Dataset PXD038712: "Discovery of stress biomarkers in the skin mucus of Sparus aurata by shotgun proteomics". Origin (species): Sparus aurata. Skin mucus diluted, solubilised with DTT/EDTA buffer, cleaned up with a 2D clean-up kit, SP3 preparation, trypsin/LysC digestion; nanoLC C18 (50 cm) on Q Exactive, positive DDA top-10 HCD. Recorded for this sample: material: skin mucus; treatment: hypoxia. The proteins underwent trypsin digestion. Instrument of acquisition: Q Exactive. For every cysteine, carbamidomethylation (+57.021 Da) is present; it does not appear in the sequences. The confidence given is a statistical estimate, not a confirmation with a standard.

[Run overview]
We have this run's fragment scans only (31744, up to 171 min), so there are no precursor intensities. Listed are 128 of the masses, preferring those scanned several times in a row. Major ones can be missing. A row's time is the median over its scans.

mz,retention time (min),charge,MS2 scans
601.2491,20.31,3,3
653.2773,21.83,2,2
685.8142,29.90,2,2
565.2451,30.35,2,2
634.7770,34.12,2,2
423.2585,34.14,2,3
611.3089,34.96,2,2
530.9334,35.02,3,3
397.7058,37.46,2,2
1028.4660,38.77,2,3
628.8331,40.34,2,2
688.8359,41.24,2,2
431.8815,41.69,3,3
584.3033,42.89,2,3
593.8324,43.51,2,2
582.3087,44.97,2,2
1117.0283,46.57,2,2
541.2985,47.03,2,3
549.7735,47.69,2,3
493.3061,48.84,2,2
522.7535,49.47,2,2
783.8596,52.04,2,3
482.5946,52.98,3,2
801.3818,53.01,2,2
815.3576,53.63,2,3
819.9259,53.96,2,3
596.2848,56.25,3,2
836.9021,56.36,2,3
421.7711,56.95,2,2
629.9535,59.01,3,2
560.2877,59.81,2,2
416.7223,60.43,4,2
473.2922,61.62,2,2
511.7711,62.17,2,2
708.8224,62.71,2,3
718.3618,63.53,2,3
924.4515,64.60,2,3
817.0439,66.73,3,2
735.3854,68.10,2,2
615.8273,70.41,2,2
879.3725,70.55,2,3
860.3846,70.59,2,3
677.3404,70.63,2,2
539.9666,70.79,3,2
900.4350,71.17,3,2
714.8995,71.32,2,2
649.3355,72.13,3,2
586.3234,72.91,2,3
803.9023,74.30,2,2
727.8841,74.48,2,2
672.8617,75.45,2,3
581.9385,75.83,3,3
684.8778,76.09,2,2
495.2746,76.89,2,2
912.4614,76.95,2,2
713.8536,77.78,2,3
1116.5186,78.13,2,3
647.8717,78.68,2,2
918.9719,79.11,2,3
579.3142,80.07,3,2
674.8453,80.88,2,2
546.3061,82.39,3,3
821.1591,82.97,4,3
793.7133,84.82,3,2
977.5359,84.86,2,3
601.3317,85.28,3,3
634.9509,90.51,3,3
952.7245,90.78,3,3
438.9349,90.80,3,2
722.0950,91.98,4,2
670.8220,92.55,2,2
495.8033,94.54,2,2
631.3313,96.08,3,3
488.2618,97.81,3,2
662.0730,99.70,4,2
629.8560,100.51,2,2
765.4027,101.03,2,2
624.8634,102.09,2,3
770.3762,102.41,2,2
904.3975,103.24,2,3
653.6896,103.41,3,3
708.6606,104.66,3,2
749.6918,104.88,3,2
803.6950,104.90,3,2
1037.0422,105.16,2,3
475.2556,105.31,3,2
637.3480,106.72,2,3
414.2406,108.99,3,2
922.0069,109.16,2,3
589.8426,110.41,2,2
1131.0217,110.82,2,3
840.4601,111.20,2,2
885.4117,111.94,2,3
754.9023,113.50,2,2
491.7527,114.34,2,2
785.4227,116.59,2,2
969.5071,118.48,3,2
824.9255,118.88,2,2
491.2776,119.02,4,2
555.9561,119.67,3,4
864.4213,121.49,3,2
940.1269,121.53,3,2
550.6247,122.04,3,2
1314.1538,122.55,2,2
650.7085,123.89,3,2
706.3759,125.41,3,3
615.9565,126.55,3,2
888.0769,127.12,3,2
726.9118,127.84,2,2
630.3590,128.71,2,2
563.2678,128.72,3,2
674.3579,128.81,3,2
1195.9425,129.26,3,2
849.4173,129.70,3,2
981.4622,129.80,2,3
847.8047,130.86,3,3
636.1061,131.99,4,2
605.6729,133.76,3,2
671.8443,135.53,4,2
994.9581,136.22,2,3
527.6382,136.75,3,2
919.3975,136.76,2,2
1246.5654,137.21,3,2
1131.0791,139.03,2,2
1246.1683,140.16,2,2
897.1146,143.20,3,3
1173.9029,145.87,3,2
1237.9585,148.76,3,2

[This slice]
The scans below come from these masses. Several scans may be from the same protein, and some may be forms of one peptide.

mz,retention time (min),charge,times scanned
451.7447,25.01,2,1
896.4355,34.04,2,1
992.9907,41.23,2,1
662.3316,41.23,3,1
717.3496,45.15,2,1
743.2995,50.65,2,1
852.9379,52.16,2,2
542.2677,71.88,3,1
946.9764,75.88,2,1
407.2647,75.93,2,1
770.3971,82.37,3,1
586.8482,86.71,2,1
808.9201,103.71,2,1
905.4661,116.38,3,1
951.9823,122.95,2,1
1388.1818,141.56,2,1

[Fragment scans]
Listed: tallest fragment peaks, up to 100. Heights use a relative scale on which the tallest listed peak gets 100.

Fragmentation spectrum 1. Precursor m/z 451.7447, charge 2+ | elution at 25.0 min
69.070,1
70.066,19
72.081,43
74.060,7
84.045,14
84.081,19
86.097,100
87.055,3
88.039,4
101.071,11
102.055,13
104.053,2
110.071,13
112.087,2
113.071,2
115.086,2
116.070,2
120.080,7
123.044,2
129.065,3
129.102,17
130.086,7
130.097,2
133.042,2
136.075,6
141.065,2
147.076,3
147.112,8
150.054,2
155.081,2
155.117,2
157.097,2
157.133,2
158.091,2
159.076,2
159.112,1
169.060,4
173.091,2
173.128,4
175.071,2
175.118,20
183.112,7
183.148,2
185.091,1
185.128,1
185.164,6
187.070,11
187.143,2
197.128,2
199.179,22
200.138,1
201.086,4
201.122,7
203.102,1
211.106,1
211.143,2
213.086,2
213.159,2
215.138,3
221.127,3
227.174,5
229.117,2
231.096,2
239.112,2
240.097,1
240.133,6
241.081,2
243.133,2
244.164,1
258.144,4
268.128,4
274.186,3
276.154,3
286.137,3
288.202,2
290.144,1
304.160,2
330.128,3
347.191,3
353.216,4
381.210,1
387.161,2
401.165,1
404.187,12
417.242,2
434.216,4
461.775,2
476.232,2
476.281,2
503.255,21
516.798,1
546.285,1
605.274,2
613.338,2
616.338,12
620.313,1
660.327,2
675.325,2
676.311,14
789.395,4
Matched peaks: 147.112: y1 +K | 276.154: y2 +E | 347.191: y3 +A | 476.232: y4 +E | 605.274: y5 +E | 676.311: y6 +A | 789.395: y7 +L | 227.174: b2 +LL | 129.102: y1-H2O | 130.086: y1-NH3 | 258.144: y2-H2O | 199.179: a2 | 330.128: internal AEE | 401.165: internal AEEA | 84.045: imm E-H2O | 84.081: imm K-NH3 | 86.097: imm L/I | 102.055: imm E
Ranking:
  LLAEEAEK (99%)

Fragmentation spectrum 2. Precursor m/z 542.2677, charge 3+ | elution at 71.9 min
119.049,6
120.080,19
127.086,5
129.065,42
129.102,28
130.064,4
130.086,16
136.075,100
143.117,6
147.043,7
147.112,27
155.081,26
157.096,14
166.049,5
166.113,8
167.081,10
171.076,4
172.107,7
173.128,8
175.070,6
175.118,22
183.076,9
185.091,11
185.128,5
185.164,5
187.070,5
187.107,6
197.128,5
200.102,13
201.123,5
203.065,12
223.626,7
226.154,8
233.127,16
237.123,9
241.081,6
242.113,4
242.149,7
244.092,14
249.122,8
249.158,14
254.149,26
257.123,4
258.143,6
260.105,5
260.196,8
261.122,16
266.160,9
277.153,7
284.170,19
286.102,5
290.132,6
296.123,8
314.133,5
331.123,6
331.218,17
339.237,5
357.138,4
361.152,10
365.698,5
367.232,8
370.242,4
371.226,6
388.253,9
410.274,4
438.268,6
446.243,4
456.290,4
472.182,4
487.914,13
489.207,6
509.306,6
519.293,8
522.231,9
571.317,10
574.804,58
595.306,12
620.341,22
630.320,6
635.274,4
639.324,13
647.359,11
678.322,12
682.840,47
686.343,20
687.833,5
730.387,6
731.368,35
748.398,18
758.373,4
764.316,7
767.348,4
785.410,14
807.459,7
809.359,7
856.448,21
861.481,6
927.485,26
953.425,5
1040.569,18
Matched peaks: 175.118: y1 +R | 331.218: y2 +R | 166.113: y2²⁺ | 446.243: y3 +D | 223.626: y3²⁺ | 574.804: y9²⁺ | 639.324: y10²⁺ +E | 682.840: y11²⁺ +S | 731.368: y12²⁺ +P | 487.914: y12³⁺ | 261.122: b2 +YP | 758.373: y6-NH3 | 630.320: y10-H2O²⁺ | 233.127: a2 | 296.123: internal PSE-H2O | 314.133: internal PSE | 136.075: imm Y
Ranking:
  YPSEPYITLDDRR (90%)
Probably mixed in: AQGSYQELQTMQIK, charge 3, m/z 542.27; its peaks: 147.112: y1 | 200.102: b2 | 257.123: b3 | 260.196: y2 | 388.253: y3 | 519.293: y4 | 620.341: y5 | 635.274: b6 | 748.398: y6 | 764.316: b7 | 861.481: y7

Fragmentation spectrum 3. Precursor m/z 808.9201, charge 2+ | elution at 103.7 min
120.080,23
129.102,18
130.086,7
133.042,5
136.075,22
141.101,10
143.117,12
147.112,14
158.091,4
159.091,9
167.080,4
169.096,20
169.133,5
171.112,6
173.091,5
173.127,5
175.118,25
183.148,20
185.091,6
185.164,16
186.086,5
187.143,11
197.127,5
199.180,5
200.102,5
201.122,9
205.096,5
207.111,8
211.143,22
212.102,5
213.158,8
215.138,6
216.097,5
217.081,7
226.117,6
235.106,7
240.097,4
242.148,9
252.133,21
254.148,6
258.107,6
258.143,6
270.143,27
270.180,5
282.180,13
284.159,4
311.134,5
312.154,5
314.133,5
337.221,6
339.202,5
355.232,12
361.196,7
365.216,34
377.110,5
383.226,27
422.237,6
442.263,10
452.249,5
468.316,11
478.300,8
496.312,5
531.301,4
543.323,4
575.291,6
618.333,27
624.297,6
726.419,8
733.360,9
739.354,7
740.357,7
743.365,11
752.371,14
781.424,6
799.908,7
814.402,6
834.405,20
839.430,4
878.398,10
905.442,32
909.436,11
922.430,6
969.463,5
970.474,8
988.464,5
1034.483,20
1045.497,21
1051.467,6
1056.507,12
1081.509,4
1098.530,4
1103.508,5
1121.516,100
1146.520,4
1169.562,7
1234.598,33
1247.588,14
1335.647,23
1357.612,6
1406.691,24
Matched peaks: 175.118: y1 +R | 361.196: y2 +W | 531.301: y4 +AV | 618.333: y5 +S | 733.360: y6 +D | 834.405: y7 +T | 905.442: y8 +A | 1034.483: y9 +E | 1121.516: y10 +S | 1234.598: y11 +I | 1335.647: y12 +T | 1406.691: y13 +A | 752.371: y14²⁺ +P | 211.143: b2 +LP | 282.180: b3 +A | 383.226: b4 +T | 496.312: b5 +I | 158.091: y1-NH3 | 1103.508: y10-H2O | 743.365: y14-H2O²⁺ | 365.216: b4-H2O | 478.300: b5-H2O | 183.148: a2 | 355.232: a4 | 468.316: a5 | 799.908: precursor-H2O²⁺ | 141.101: internal PA-CO | 143.117: internal AV-CO | 169.096: internal PA | 171.112: internal AV | 173.091: internal AT | 173.127: internal IS-CO | 187.143: internal TI-CO | 197.127: internal TI-H2O | 201.122: internal IS | 215.138: internal TI | 217.081: internal SE | 252.133: internal PAT-H2O | 258.143: internal SAV | 270.143: internal PAT | 159.091: imm W
Ranking:
  LPATISEATDSAVWR (99%)
Probably mixed in: TCDWFVANYDTAR, charge 2, m/z 809.85; its peaks: 377.110: b3 | 909.436: y8 | 1056.507: y9 | 1357.612: y11

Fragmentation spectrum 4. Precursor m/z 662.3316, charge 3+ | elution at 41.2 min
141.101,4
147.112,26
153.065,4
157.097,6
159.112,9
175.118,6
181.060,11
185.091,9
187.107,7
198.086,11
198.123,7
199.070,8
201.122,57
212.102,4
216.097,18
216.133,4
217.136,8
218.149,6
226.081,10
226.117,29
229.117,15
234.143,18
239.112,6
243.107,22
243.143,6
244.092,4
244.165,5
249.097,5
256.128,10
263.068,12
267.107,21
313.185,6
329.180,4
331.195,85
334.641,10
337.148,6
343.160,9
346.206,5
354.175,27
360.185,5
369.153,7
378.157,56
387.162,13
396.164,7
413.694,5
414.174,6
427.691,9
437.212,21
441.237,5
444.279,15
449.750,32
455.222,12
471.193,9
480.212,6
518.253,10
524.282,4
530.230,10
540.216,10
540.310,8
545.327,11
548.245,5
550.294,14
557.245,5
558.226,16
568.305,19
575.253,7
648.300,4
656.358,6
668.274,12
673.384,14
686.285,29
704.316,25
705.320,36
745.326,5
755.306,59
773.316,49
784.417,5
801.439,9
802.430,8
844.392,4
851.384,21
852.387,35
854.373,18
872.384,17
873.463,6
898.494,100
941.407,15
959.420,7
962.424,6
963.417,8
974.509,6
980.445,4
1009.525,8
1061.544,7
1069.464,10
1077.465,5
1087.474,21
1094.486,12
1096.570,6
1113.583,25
Matched peaks: 147.112: y1 +K | 234.143: y2 +S | 331.195: y3 +P | 444.279: y4 +L | 545.327: y5 +T | 673.384: y6 +Q | 801.439: y7 +Q | 898.494: y8 +P | 449.750: y8²⁺ | 1113.583: y10 +SQ | 267.107: b2 +HE | 414.174: b3 +F | 471.193: b4 +G | 558.226: b5 +S | 686.285: b6 +Q | 773.316: b7 +S | 387.162: b7²⁺ | 872.384: b8 +V | 959.420: b9 +S | 480.212: b9²⁺ | 1087.474: b10 +Q | 216.133: y2-H2O | 313.185: y3-H2O | 157.097: y3-H2O²⁺ | 656.358: y6-NH3 | 784.417: y7-NH3 | 441.237: y8-NH3²⁺ | 1009.525: y9-NH3 | 249.097: b2-H2O | 396.164: b3-H2O | 540.216: b5-H2O | 668.274: b6-H2O | 334.641: b6-H2O²⁺ | 755.306: b7-H2O | 378.157: b7-H2O²⁺ | 854.373: b8-H2O | 427.691: b8-H2O²⁺ | 941.407: b9-H2O | 1069.464: b10-H2O | 239.112: a2 | 530.230: a5 | 745.326: a7 | 844.392: a8 | 159.112: internal SV-CO | 185.091: internal PS | 187.107: internal SV | 198.086: internal SQ-H2O | 198.123: internal QP-CO | 216.097: internal SQ | 226.117: internal QP | 354.175: internal QPQ | 455.222: internal PQQT | 568.305: internal PQQTL
Ranking:
  HEFGSQSVSQPQQTLPSK (99%)

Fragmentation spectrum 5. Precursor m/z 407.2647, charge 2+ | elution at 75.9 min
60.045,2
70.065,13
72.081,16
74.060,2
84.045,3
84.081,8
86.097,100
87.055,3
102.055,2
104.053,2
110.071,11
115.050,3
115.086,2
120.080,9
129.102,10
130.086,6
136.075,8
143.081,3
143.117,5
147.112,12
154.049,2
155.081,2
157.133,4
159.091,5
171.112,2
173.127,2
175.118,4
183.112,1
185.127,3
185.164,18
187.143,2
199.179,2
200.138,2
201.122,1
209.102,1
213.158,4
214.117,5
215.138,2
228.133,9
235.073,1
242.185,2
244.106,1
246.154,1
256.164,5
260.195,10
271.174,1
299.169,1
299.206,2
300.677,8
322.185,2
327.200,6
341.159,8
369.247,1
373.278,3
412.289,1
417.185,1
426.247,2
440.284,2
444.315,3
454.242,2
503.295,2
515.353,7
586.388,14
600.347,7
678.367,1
Matched peaks: 147.112: y1 +K | 260.195: y2 +L | 373.278: y3 +L | 444.315: y4 +A | 515.353: y5 +A | 586.388: y6 +A | 115.050: b2 +GG | 228.133: b3 +L | 299.169: b4 +A | 129.102: y1-H2O | 130.086: y1-NH3 | 242.185: y2-H2O | 87.055: a2 | 200.138: a3 | 271.174: a4 | 115.086: internal AA-CO | 143.081: internal AA | 143.117: internal GL-CO | 157.133: internal LA-CO | 171.112: internal GL | 185.127: internal LA | 214.117: internal AAA | 256.164: internal LAA | 327.200: internal LAAA | 369.247: internal AALL | 84.081: imm K-NH3 | 86.097: imm L/I
Ranking:
  GGLAAALLK (99%)

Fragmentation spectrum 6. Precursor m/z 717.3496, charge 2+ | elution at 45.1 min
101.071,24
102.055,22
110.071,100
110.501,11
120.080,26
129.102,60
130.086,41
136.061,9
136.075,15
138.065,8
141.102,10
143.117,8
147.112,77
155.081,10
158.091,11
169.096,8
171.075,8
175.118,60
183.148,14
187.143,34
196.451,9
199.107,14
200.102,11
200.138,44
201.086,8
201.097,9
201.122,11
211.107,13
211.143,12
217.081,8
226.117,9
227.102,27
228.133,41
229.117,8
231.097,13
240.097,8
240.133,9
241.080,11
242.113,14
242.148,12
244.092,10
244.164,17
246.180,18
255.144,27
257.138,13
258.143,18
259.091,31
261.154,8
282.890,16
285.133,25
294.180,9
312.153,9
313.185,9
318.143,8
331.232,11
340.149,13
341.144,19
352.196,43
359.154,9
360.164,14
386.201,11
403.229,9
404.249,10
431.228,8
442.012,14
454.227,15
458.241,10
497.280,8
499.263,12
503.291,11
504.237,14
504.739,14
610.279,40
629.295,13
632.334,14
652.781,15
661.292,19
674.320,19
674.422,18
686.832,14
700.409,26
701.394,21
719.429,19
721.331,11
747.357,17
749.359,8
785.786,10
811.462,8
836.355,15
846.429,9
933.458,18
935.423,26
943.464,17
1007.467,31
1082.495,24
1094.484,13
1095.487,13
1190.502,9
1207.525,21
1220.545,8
Matched peaks: 147.112: y1 +K | 246.180: y2 +V | 404.249: y4 +SA | 721.331: y7 +SDD | 836.355: y8 +D | 935.423: y9 +V | 1082.495: y10 +F | 610.279: y11²⁺ +H | 352.196: b3 +TIH | 499.263: b4 +F | 129.102: y1-H2O | 130.086: y1-NH3 | 187.143: a2 | 240.133: internal SAV-H2O | 258.143: internal SAV | 110.071: imm H | 120.080: imm F
Ranking:
  TIHFVDSDDSAVK (99%)

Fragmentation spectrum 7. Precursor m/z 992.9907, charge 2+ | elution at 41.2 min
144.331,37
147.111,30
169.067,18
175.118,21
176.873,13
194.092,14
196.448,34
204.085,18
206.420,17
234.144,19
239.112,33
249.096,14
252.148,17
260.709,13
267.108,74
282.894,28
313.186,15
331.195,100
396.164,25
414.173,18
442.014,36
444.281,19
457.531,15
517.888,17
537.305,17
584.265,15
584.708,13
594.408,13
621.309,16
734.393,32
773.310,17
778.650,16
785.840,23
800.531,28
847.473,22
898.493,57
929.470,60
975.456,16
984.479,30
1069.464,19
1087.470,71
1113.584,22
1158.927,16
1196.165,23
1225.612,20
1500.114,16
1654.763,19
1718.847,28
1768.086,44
Same neutral mass as scan 4, in a different charge state and at about the same time. The peaks in common include scan 4's b7, b10, y1, y2, y3, y4, y8 and y10.
Matched peaks: 147.111: y1 +K | 234.144: y2 +S | 331.195: y3 +P | 444.281: y4 +L | 898.493: y8 | 1113.584: y10 +SQ | 1718.847: y16 | 267.108: b2 +HE | 414.173: b3 +F | 773.310: b7 | 1087.470: b10 +VSQ | 1654.763: b15 | 313.186: y3-H2O | 249.096: b2-H2O | 396.164: b3-H2O | 1069.464: b10-H2O | 239.112: a2 | 984.479: precursor-NH3²⁺
Ranking:
  HEFGSQSVSQPQQTLPSK (99%)

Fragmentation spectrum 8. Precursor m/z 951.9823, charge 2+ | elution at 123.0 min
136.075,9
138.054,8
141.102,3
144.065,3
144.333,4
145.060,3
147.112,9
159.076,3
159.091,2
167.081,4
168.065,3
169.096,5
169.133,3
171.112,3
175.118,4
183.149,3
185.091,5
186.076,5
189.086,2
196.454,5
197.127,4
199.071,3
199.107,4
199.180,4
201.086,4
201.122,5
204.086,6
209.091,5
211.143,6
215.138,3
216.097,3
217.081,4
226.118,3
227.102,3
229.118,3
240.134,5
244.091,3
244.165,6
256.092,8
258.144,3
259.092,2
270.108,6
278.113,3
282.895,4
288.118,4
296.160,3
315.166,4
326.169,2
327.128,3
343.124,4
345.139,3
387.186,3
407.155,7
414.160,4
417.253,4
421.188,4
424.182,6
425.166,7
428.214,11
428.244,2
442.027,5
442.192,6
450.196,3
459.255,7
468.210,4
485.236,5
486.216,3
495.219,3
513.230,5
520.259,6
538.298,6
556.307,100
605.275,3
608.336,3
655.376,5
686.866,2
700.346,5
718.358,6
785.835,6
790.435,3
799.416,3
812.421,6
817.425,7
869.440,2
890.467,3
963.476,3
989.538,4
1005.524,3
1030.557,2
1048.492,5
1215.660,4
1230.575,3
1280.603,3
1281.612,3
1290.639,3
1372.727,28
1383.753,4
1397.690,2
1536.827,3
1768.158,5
Matched peaks: 147.112: y1 +K | 459.255: y4 +PTN | 556.307: y5 +P | 655.376: y6 +V | 1372.727: y12 | 686.866: y12²⁺ | 145.060: b2 +GS | 345.139: b4 +EA | 538.298: y5-H2O | 256.092: b3-H2O | 327.128: b4-H2O | 414.160: b5-H2O | 513.230: b6-H2O | 1230.575: b12-H2O | 240.134: internal ASV-H2O | 258.144: internal ASV | 270.108: internal SEA-H2O | 288.118: internal SEA | 296.160: internal PPT | 387.186: internal EASV | 421.188: internal ICF | 520.259: internal CFLV | 605.275: internal PSICF | 718.358: internal PSICFL
Ranking:
  GSEASVPSICFLVPPTNK (90%)

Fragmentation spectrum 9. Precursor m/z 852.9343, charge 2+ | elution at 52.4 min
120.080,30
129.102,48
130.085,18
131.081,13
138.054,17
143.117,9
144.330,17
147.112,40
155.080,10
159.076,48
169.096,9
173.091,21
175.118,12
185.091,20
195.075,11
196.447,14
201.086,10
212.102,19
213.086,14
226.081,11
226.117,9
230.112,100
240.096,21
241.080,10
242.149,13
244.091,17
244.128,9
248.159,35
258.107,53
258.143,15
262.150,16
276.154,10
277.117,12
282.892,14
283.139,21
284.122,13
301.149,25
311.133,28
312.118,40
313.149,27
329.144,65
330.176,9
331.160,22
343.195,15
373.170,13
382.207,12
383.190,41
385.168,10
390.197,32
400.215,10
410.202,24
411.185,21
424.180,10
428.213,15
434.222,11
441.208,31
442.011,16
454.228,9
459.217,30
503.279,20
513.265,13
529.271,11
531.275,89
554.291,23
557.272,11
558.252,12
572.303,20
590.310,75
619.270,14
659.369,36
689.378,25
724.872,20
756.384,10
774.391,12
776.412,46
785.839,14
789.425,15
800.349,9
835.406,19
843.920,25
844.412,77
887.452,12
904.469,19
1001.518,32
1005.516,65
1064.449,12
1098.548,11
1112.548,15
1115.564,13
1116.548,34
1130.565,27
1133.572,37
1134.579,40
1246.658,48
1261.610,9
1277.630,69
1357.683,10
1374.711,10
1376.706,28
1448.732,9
Matched peaks: 147.112: y1 +K | 276.154: y2 +E | 390.197: y3 +N | 503.279: y4 +L | 590.310: y5 +S | 689.378: y6 +V | 776.412: y7 +S | 904.469: y8 +Q | 1005.516: y9 +T | 1133.572: y10 +Q | 1246.658: y11 +L | 1374.711: y12 +Q | 159.076: b2 +SA | 230.112: b3 +A | 331.160: b4 +T | 459.217: b5 +Q | 572.303: b6 +L | 1115.564: b11 | 129.102: y1-H2O | 130.085: y1-NH3 | 258.143: y2-H2O | 373.170: y3-NH3 | 1116.548: y10-NH3 | 1357.683: y12-NH3 | 212.102: b3-H2O | 313.149: b4-H2O | 441.208: b5-H2O | 554.291: b6-H2O | 131.081: a2 | 155.080: internal AT-H2O | 173.091: internal AT | 226.081: internal NE-H2O | 226.117: internal AAT-H2O | 242.149: internal QL | 244.091: internal NE | 244.128: internal AAT | 283.139: internal ATQ-H2O | 301.149: internal ATQ | 343.195: internal TQL | 1134.579: y10 13C
Ranking:
  SAATQLQTQSVSLNEK (90%)

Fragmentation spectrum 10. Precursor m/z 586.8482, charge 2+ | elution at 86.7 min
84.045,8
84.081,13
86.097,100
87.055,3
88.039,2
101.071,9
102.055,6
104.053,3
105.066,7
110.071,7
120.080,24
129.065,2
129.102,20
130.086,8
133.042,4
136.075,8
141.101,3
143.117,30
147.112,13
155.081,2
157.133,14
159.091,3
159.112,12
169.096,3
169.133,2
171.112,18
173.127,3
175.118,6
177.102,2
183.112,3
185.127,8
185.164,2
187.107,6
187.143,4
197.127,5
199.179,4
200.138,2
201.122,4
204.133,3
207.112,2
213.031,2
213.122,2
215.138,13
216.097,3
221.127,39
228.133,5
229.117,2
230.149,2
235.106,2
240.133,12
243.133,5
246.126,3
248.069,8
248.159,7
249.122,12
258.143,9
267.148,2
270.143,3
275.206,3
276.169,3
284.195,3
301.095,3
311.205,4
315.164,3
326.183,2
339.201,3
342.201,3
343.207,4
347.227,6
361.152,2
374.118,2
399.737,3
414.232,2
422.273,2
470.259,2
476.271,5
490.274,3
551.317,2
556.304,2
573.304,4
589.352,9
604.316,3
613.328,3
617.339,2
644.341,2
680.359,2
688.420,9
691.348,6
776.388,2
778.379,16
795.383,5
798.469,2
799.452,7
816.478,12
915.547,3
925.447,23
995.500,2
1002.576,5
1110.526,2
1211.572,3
Matched peaks: 147.112: y1 +K | 248.159: y2 +T | 347.227: y3 +V | 476.271: y4 +E | 589.352: y5 +L | 688.420: y6 +V | 816.478: y7 +Q | 915.547: y8 +V | 1002.576: y9 +S | 171.112: b2 +GL | 258.143: b3 +S | 129.102: y1-H2O | 130.086: y1-NH3 | 798.469: y7-H2O | 799.452: y7-NH3 | 399.737: y7-H2O²⁺ | 240.133: b3-H2O | 339.201: b4-H2O | 143.117: a2 | 230.149: a3 | 315.164: internal SVQ | 342.201: internal VLE | 414.232: internal SVQV | 470.259: internal QVLE | 84.045: imm E-H2O | 84.081: imm K-NH3 | 86.097: imm L/I | 101.071: imm Q | 102.055: imm E
Ranking:
  GLSVQVLEVTK (99%)

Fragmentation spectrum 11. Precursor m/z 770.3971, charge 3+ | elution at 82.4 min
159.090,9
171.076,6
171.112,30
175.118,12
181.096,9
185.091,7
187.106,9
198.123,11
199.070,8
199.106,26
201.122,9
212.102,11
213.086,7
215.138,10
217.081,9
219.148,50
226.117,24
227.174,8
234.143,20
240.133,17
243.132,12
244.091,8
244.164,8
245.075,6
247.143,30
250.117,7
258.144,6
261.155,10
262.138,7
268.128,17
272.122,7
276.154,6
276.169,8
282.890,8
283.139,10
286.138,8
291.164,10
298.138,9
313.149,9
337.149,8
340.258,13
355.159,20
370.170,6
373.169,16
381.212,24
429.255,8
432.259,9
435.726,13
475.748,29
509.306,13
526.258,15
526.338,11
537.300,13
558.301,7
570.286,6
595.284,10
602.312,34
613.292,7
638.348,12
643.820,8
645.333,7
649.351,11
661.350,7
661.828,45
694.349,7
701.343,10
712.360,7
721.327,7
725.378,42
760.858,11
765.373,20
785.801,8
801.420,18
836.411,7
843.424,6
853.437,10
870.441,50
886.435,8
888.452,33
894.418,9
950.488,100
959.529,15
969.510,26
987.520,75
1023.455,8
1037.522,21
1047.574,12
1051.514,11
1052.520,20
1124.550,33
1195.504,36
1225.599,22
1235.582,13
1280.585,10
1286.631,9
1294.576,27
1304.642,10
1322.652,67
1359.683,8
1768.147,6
Matched peaks: 234.143: y2 +SK | 381.212: y3 +F | 537.300: y5 +GV | 638.348: y6 +T | 725.378: y7 +S | 853.437: y8 +Q | 950.488: y9 +P | 475.748: y9²⁺ | 1037.522: y10 +S | 1124.550: y11 +S | 1225.599: y12 +T | 1322.652: y13 +P | 661.828: y13²⁺ | 276.169: b2 +KF | 558.301: b5 +PNA | 645.333: b6 +S | 801.420: b8 +GV | 888.452: b9 +S | 987.520: b10 +V | 1359.683: b14 | 836.411: b17²⁺ +PQS | 1304.642: y13-H2O | 870.441: b9-H2O | 435.726: b9-H2O²⁺ | 969.510: b10-H2O | 959.529: a10 | 171.112: internal PT-CO | 181.096: internal PT-H2O | 185.091: internal SP | 187.106: internal VS | 198.123: internal PQ-CO | 199.106: internal PT | 212.102: internal PN | 219.148: internal VF-CO | 226.117: internal PQ | 240.133: internal TGV-H2O | 247.143: internal VF | 258.144: internal TGV | 268.128: internal PTS-H2O | 272.122: internal SSP | 283.139: internal PNA | 286.138: internal PTS | 313.149: internal SPQ | 370.170: internal PNAS | 373.169: internal PTSS | 526.258: internal PNASGV | 570.286: internal PQSTGV
Ranking:
  KFPNASGVSVPTSSPQSTGVFSK (99%)

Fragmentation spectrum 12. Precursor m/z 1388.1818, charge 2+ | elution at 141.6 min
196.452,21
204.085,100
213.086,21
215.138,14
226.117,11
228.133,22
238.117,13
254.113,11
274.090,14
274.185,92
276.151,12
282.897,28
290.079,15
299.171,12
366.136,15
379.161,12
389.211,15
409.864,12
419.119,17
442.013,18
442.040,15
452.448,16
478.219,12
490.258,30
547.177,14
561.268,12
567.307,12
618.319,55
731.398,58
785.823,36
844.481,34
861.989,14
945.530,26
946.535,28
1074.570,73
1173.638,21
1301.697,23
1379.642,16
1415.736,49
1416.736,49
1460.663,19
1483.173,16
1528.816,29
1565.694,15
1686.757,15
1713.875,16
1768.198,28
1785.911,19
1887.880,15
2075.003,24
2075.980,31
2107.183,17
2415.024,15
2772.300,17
Matched peaks: 274.185: y2 +VR | 389.211: y3 +D | 490.258: y4 +T | 618.319: y5 +Q | 731.398: y6 +L | 844.481: y7 +L | 945.530: y8 +T | 1074.570: y9 +E | 1173.638: y10 +V | 1301.697: y11 +Q | 1415.736: y12 +N | 1528.816: y13 +L | 1785.911: y15 +EQ | 2075.003: y17 +CE | 228.133: b2 +VQ | 1379.642: precursor-NH3²⁺ | 215.138: internal TL | 290.079: internal CE | 419.119: internal CEE | 547.177: internal CEEQ | 946.535: y8 13C | 1416.736: y12 13C
Ranking:
  VQTESGVCEEQLNQVETLLQTDVR (99%)

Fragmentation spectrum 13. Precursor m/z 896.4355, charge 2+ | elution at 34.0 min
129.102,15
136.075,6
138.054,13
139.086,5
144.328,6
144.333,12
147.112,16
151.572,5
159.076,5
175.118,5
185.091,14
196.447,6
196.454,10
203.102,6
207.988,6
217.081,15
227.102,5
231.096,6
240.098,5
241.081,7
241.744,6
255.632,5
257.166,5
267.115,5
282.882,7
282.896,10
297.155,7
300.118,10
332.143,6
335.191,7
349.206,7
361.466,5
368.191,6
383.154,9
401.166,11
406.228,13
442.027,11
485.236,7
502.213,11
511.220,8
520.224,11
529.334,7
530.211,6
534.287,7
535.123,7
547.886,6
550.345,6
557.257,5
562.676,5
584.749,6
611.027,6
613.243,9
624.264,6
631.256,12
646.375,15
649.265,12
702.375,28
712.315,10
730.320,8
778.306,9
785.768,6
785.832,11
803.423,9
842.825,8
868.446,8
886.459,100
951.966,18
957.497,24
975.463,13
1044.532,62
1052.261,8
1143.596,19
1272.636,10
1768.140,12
Matched peaks: 147.112: y1 +K | 335.191: y3 +ST | 406.228: y4 +A | 534.287: y5 +Q | 702.375: y7 +PA | 886.459: y9 +PS | 957.497: y10 +A | 1044.532: y11 +S | 1143.596: y12 +V | 1272.636: y13 +E | 217.081: b2 +TD | 520.224: b5 +TTT | 649.265: b6 +E | 129.102: y1-H2O | 868.446: y9-H2O | 300.118: b3-H2O | 401.166: b4-H2O | 502.213: b5-H2O | 631.256: b6-H2O | 730.320: b7-H2O | 159.076: internal SA | 185.091: internal PS | 203.102: internal TT | 231.096: internal TE | 297.155: internal PAQ | 332.143: internal TTE | 368.191: internal PAQA
Ranking:
  TDTTTEVSAPSPAQASTK (99%)

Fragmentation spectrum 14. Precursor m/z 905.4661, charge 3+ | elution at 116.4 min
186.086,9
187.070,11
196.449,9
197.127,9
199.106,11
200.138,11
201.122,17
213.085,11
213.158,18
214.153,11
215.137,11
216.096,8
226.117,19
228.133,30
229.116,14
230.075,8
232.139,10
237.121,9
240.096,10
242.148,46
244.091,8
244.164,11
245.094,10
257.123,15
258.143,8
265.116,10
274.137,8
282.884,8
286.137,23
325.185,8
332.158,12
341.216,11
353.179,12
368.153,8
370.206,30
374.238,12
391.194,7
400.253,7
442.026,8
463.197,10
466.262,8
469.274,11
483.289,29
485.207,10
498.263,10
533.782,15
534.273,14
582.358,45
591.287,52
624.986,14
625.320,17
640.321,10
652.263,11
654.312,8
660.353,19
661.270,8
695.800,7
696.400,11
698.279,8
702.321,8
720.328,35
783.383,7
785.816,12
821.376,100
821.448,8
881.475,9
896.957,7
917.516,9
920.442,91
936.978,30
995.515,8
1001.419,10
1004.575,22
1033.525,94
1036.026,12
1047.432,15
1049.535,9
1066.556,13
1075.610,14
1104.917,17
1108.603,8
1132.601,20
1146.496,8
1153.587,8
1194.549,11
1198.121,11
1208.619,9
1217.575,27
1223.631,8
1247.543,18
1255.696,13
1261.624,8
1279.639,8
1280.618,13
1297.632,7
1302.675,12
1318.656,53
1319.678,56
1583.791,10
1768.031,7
Matched peaks: 374.238: y3 +NLK | 591.287: y5 +GC | 720.328: y6 +E | 821.376: y7 +T | 920.442: y8 +V | 1033.525: y9 +I | 1132.601: y10 +V | 1261.624: y11 +E | 1318.656: y12 +G | 242.148: b2 +LQ | 370.206: b3 +Q | 483.289: b4 +L | 582.358: b5 +V | 696.400: b6 +N | 881.475: b8 +AN | 995.515: b9 +N | 1066.556: b10 +A | 1153.587: b11 +S | 1297.632: b13 +GS | 702.321: y6-H2O | 353.179: b3-NH3 | 466.262: b4-NH3 | 1049.535: b10-NH3 | 1279.639: b13-H2O | 1280.618: b13-NH3 | 214.153: a2 | 186.086: internal NA | 187.070: internal GE | 200.138: internal NL-CO | 201.122: internal VT | 213.158: internal LV | 216.096: internal ASG | 228.133: internal NL | 229.116: internal EV | 257.123: internal QQ | 286.137: internal VGE | 341.216: internal QLV | 469.274: internal QQLV
Ranking:
  LQQLVNANNASGSVGEVIVTEGCNLK (99%)

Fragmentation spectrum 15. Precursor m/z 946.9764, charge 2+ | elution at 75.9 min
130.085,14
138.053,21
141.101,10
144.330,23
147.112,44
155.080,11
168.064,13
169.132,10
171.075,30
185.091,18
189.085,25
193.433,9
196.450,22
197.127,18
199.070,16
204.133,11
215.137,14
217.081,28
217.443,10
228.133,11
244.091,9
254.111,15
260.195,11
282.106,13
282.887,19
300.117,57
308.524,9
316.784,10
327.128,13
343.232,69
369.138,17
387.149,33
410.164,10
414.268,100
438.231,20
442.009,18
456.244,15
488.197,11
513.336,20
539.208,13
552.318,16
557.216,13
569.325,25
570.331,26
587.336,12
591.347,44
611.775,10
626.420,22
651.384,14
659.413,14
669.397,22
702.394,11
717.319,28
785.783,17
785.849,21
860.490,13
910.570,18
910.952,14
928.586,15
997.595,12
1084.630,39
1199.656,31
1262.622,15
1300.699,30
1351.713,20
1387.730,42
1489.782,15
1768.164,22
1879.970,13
Matched peaks: 147.112: y1 +K | 343.232: y3 +PV | 414.268: y4 +A | 513.336: y5 +V | 626.420: y6 +L | 910.570: y9 +GNI | 997.595: y10 +S | 1084.630: y11 +S | 1199.656: y12 +D | 1300.699: y13 +T | 1387.730: y14 +S | 217.081: b2 +DT | 130.085: y1-NH3 | 199.070: b2-H2O | 300.117: b3-H2O | 387.149: b4-H2O | 488.197: b5-H2O | 189.085: a2 | 169.132: internal PV-CO | 197.127: internal PV | 228.133: internal NI
Ranking:
  DTTSTSTDSSGNILVAPVK (99%)

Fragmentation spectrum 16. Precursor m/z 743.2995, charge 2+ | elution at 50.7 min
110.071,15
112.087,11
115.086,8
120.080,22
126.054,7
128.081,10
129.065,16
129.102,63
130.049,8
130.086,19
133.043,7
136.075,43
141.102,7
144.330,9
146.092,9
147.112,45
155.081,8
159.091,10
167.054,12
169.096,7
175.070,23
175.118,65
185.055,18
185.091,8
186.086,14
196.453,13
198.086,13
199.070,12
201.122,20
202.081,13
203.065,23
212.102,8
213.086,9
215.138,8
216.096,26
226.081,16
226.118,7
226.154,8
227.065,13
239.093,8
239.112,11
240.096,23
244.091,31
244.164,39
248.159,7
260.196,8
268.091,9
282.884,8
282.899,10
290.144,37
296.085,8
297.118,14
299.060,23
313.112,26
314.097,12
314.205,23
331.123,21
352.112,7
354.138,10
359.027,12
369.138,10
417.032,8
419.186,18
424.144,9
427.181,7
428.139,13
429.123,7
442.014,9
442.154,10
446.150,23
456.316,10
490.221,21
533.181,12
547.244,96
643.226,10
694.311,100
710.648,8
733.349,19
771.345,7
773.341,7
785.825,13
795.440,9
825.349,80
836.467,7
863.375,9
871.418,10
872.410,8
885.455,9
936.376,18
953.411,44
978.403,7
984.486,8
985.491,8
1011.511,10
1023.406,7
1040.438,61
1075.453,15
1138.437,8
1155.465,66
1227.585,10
Matched peaks: 175.118: y1 +R | 290.144: y2 +D | 419.186: y3 +E | 490.221: y4 +A | 547.244: y5 +G | 694.311: y6 +F | 825.349: y7 +M | 953.411: y8 +Q | 1040.438: y9 +S | 1155.465: y10 +D | 203.065: b2 +DS | 331.123: b3 +Q | 446.150: b4 +D | 533.181: b5 +S | 936.376: y8-NH3 | 1023.406: y9-NH3 | 1138.437: y10-NH3 | 185.055: b2-H2O | 313.112: b3-H2O | 314.097: b3-NH3 | 428.139: b4-H2O | 429.123: b4-NH3 | 643.226: b6-H2O | 175.070: a2 | 129.065: internal GA | 198.086: internal SQ-H2O | 216.096: internal SQ | 244.091: internal QD | 112.087: imm R-NH3 | 120.080: imm F
Ranking:
  DSQDSQMFGAEDR (99%)

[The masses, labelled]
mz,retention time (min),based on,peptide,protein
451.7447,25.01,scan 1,LLAEEAEK,pleca
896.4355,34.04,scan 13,TDTTTEVSAPSPAQASTK,srcap
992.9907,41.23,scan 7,HEFGSQSVSQPQQTLPSK,parp14rs1
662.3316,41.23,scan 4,HEFGSQSVSQPQQTLPSK,parp14rs1
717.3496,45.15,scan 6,TIHFVDSDDSAVK,parp14rs1
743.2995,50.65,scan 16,DSQDSQMFGAEDR,pleca
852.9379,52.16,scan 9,SAATQLQTQSVSLNEK,pleca
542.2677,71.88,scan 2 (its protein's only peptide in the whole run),YPSEPYITLDDRR,NT5M (rests on one peptide)
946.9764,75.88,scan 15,DTTSTSTDSSGNILVAPVK,srcap
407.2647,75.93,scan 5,GGLAAALLK,parp14rs1
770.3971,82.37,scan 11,KFPNASGVSVPTSSPQSTGVFSK,parp14rs1
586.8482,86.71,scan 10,GLSVQVLEVTK,parp14rs1
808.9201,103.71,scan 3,LPATISEATDSAVWR,parp14rs1
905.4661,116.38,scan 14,LQQLVNANNASGSVGEVIVTEGCNLK,parp14rs1
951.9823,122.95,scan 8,GSEASVPSICFLVPPTNK,pleca
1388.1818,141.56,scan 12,VQTESGVCEEQLNQVETLLQTDVR,pleca

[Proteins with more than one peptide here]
- Scans 1, 8, 9, 12 and 16: 5 peptides of Plectin (pleca, A0A671YRC3). These scans cover residues 575-598, 1036-1053, 1129-1141, 1774-1789 and 2457-2464 of its 4731 residues.
- Scans 3, 4, 5, 6, 7, 10, 11 and 14: 7 peptides of Poly [ADP-ribose] polymerase (parp14rs1, A0A671VZ19). These scans cover residues 208-218, 304-318, 814-822, 938-950, 958-975, 1038-1063 and 1167-1189 of its 1783 residues.
- Scans 13 and 15: 2 peptides of Snf2-related CREBBP activator protein (srcap, A0A671WMP2). These scans cover residues 1918-1936 and 2043-2060 of its 2076 residues.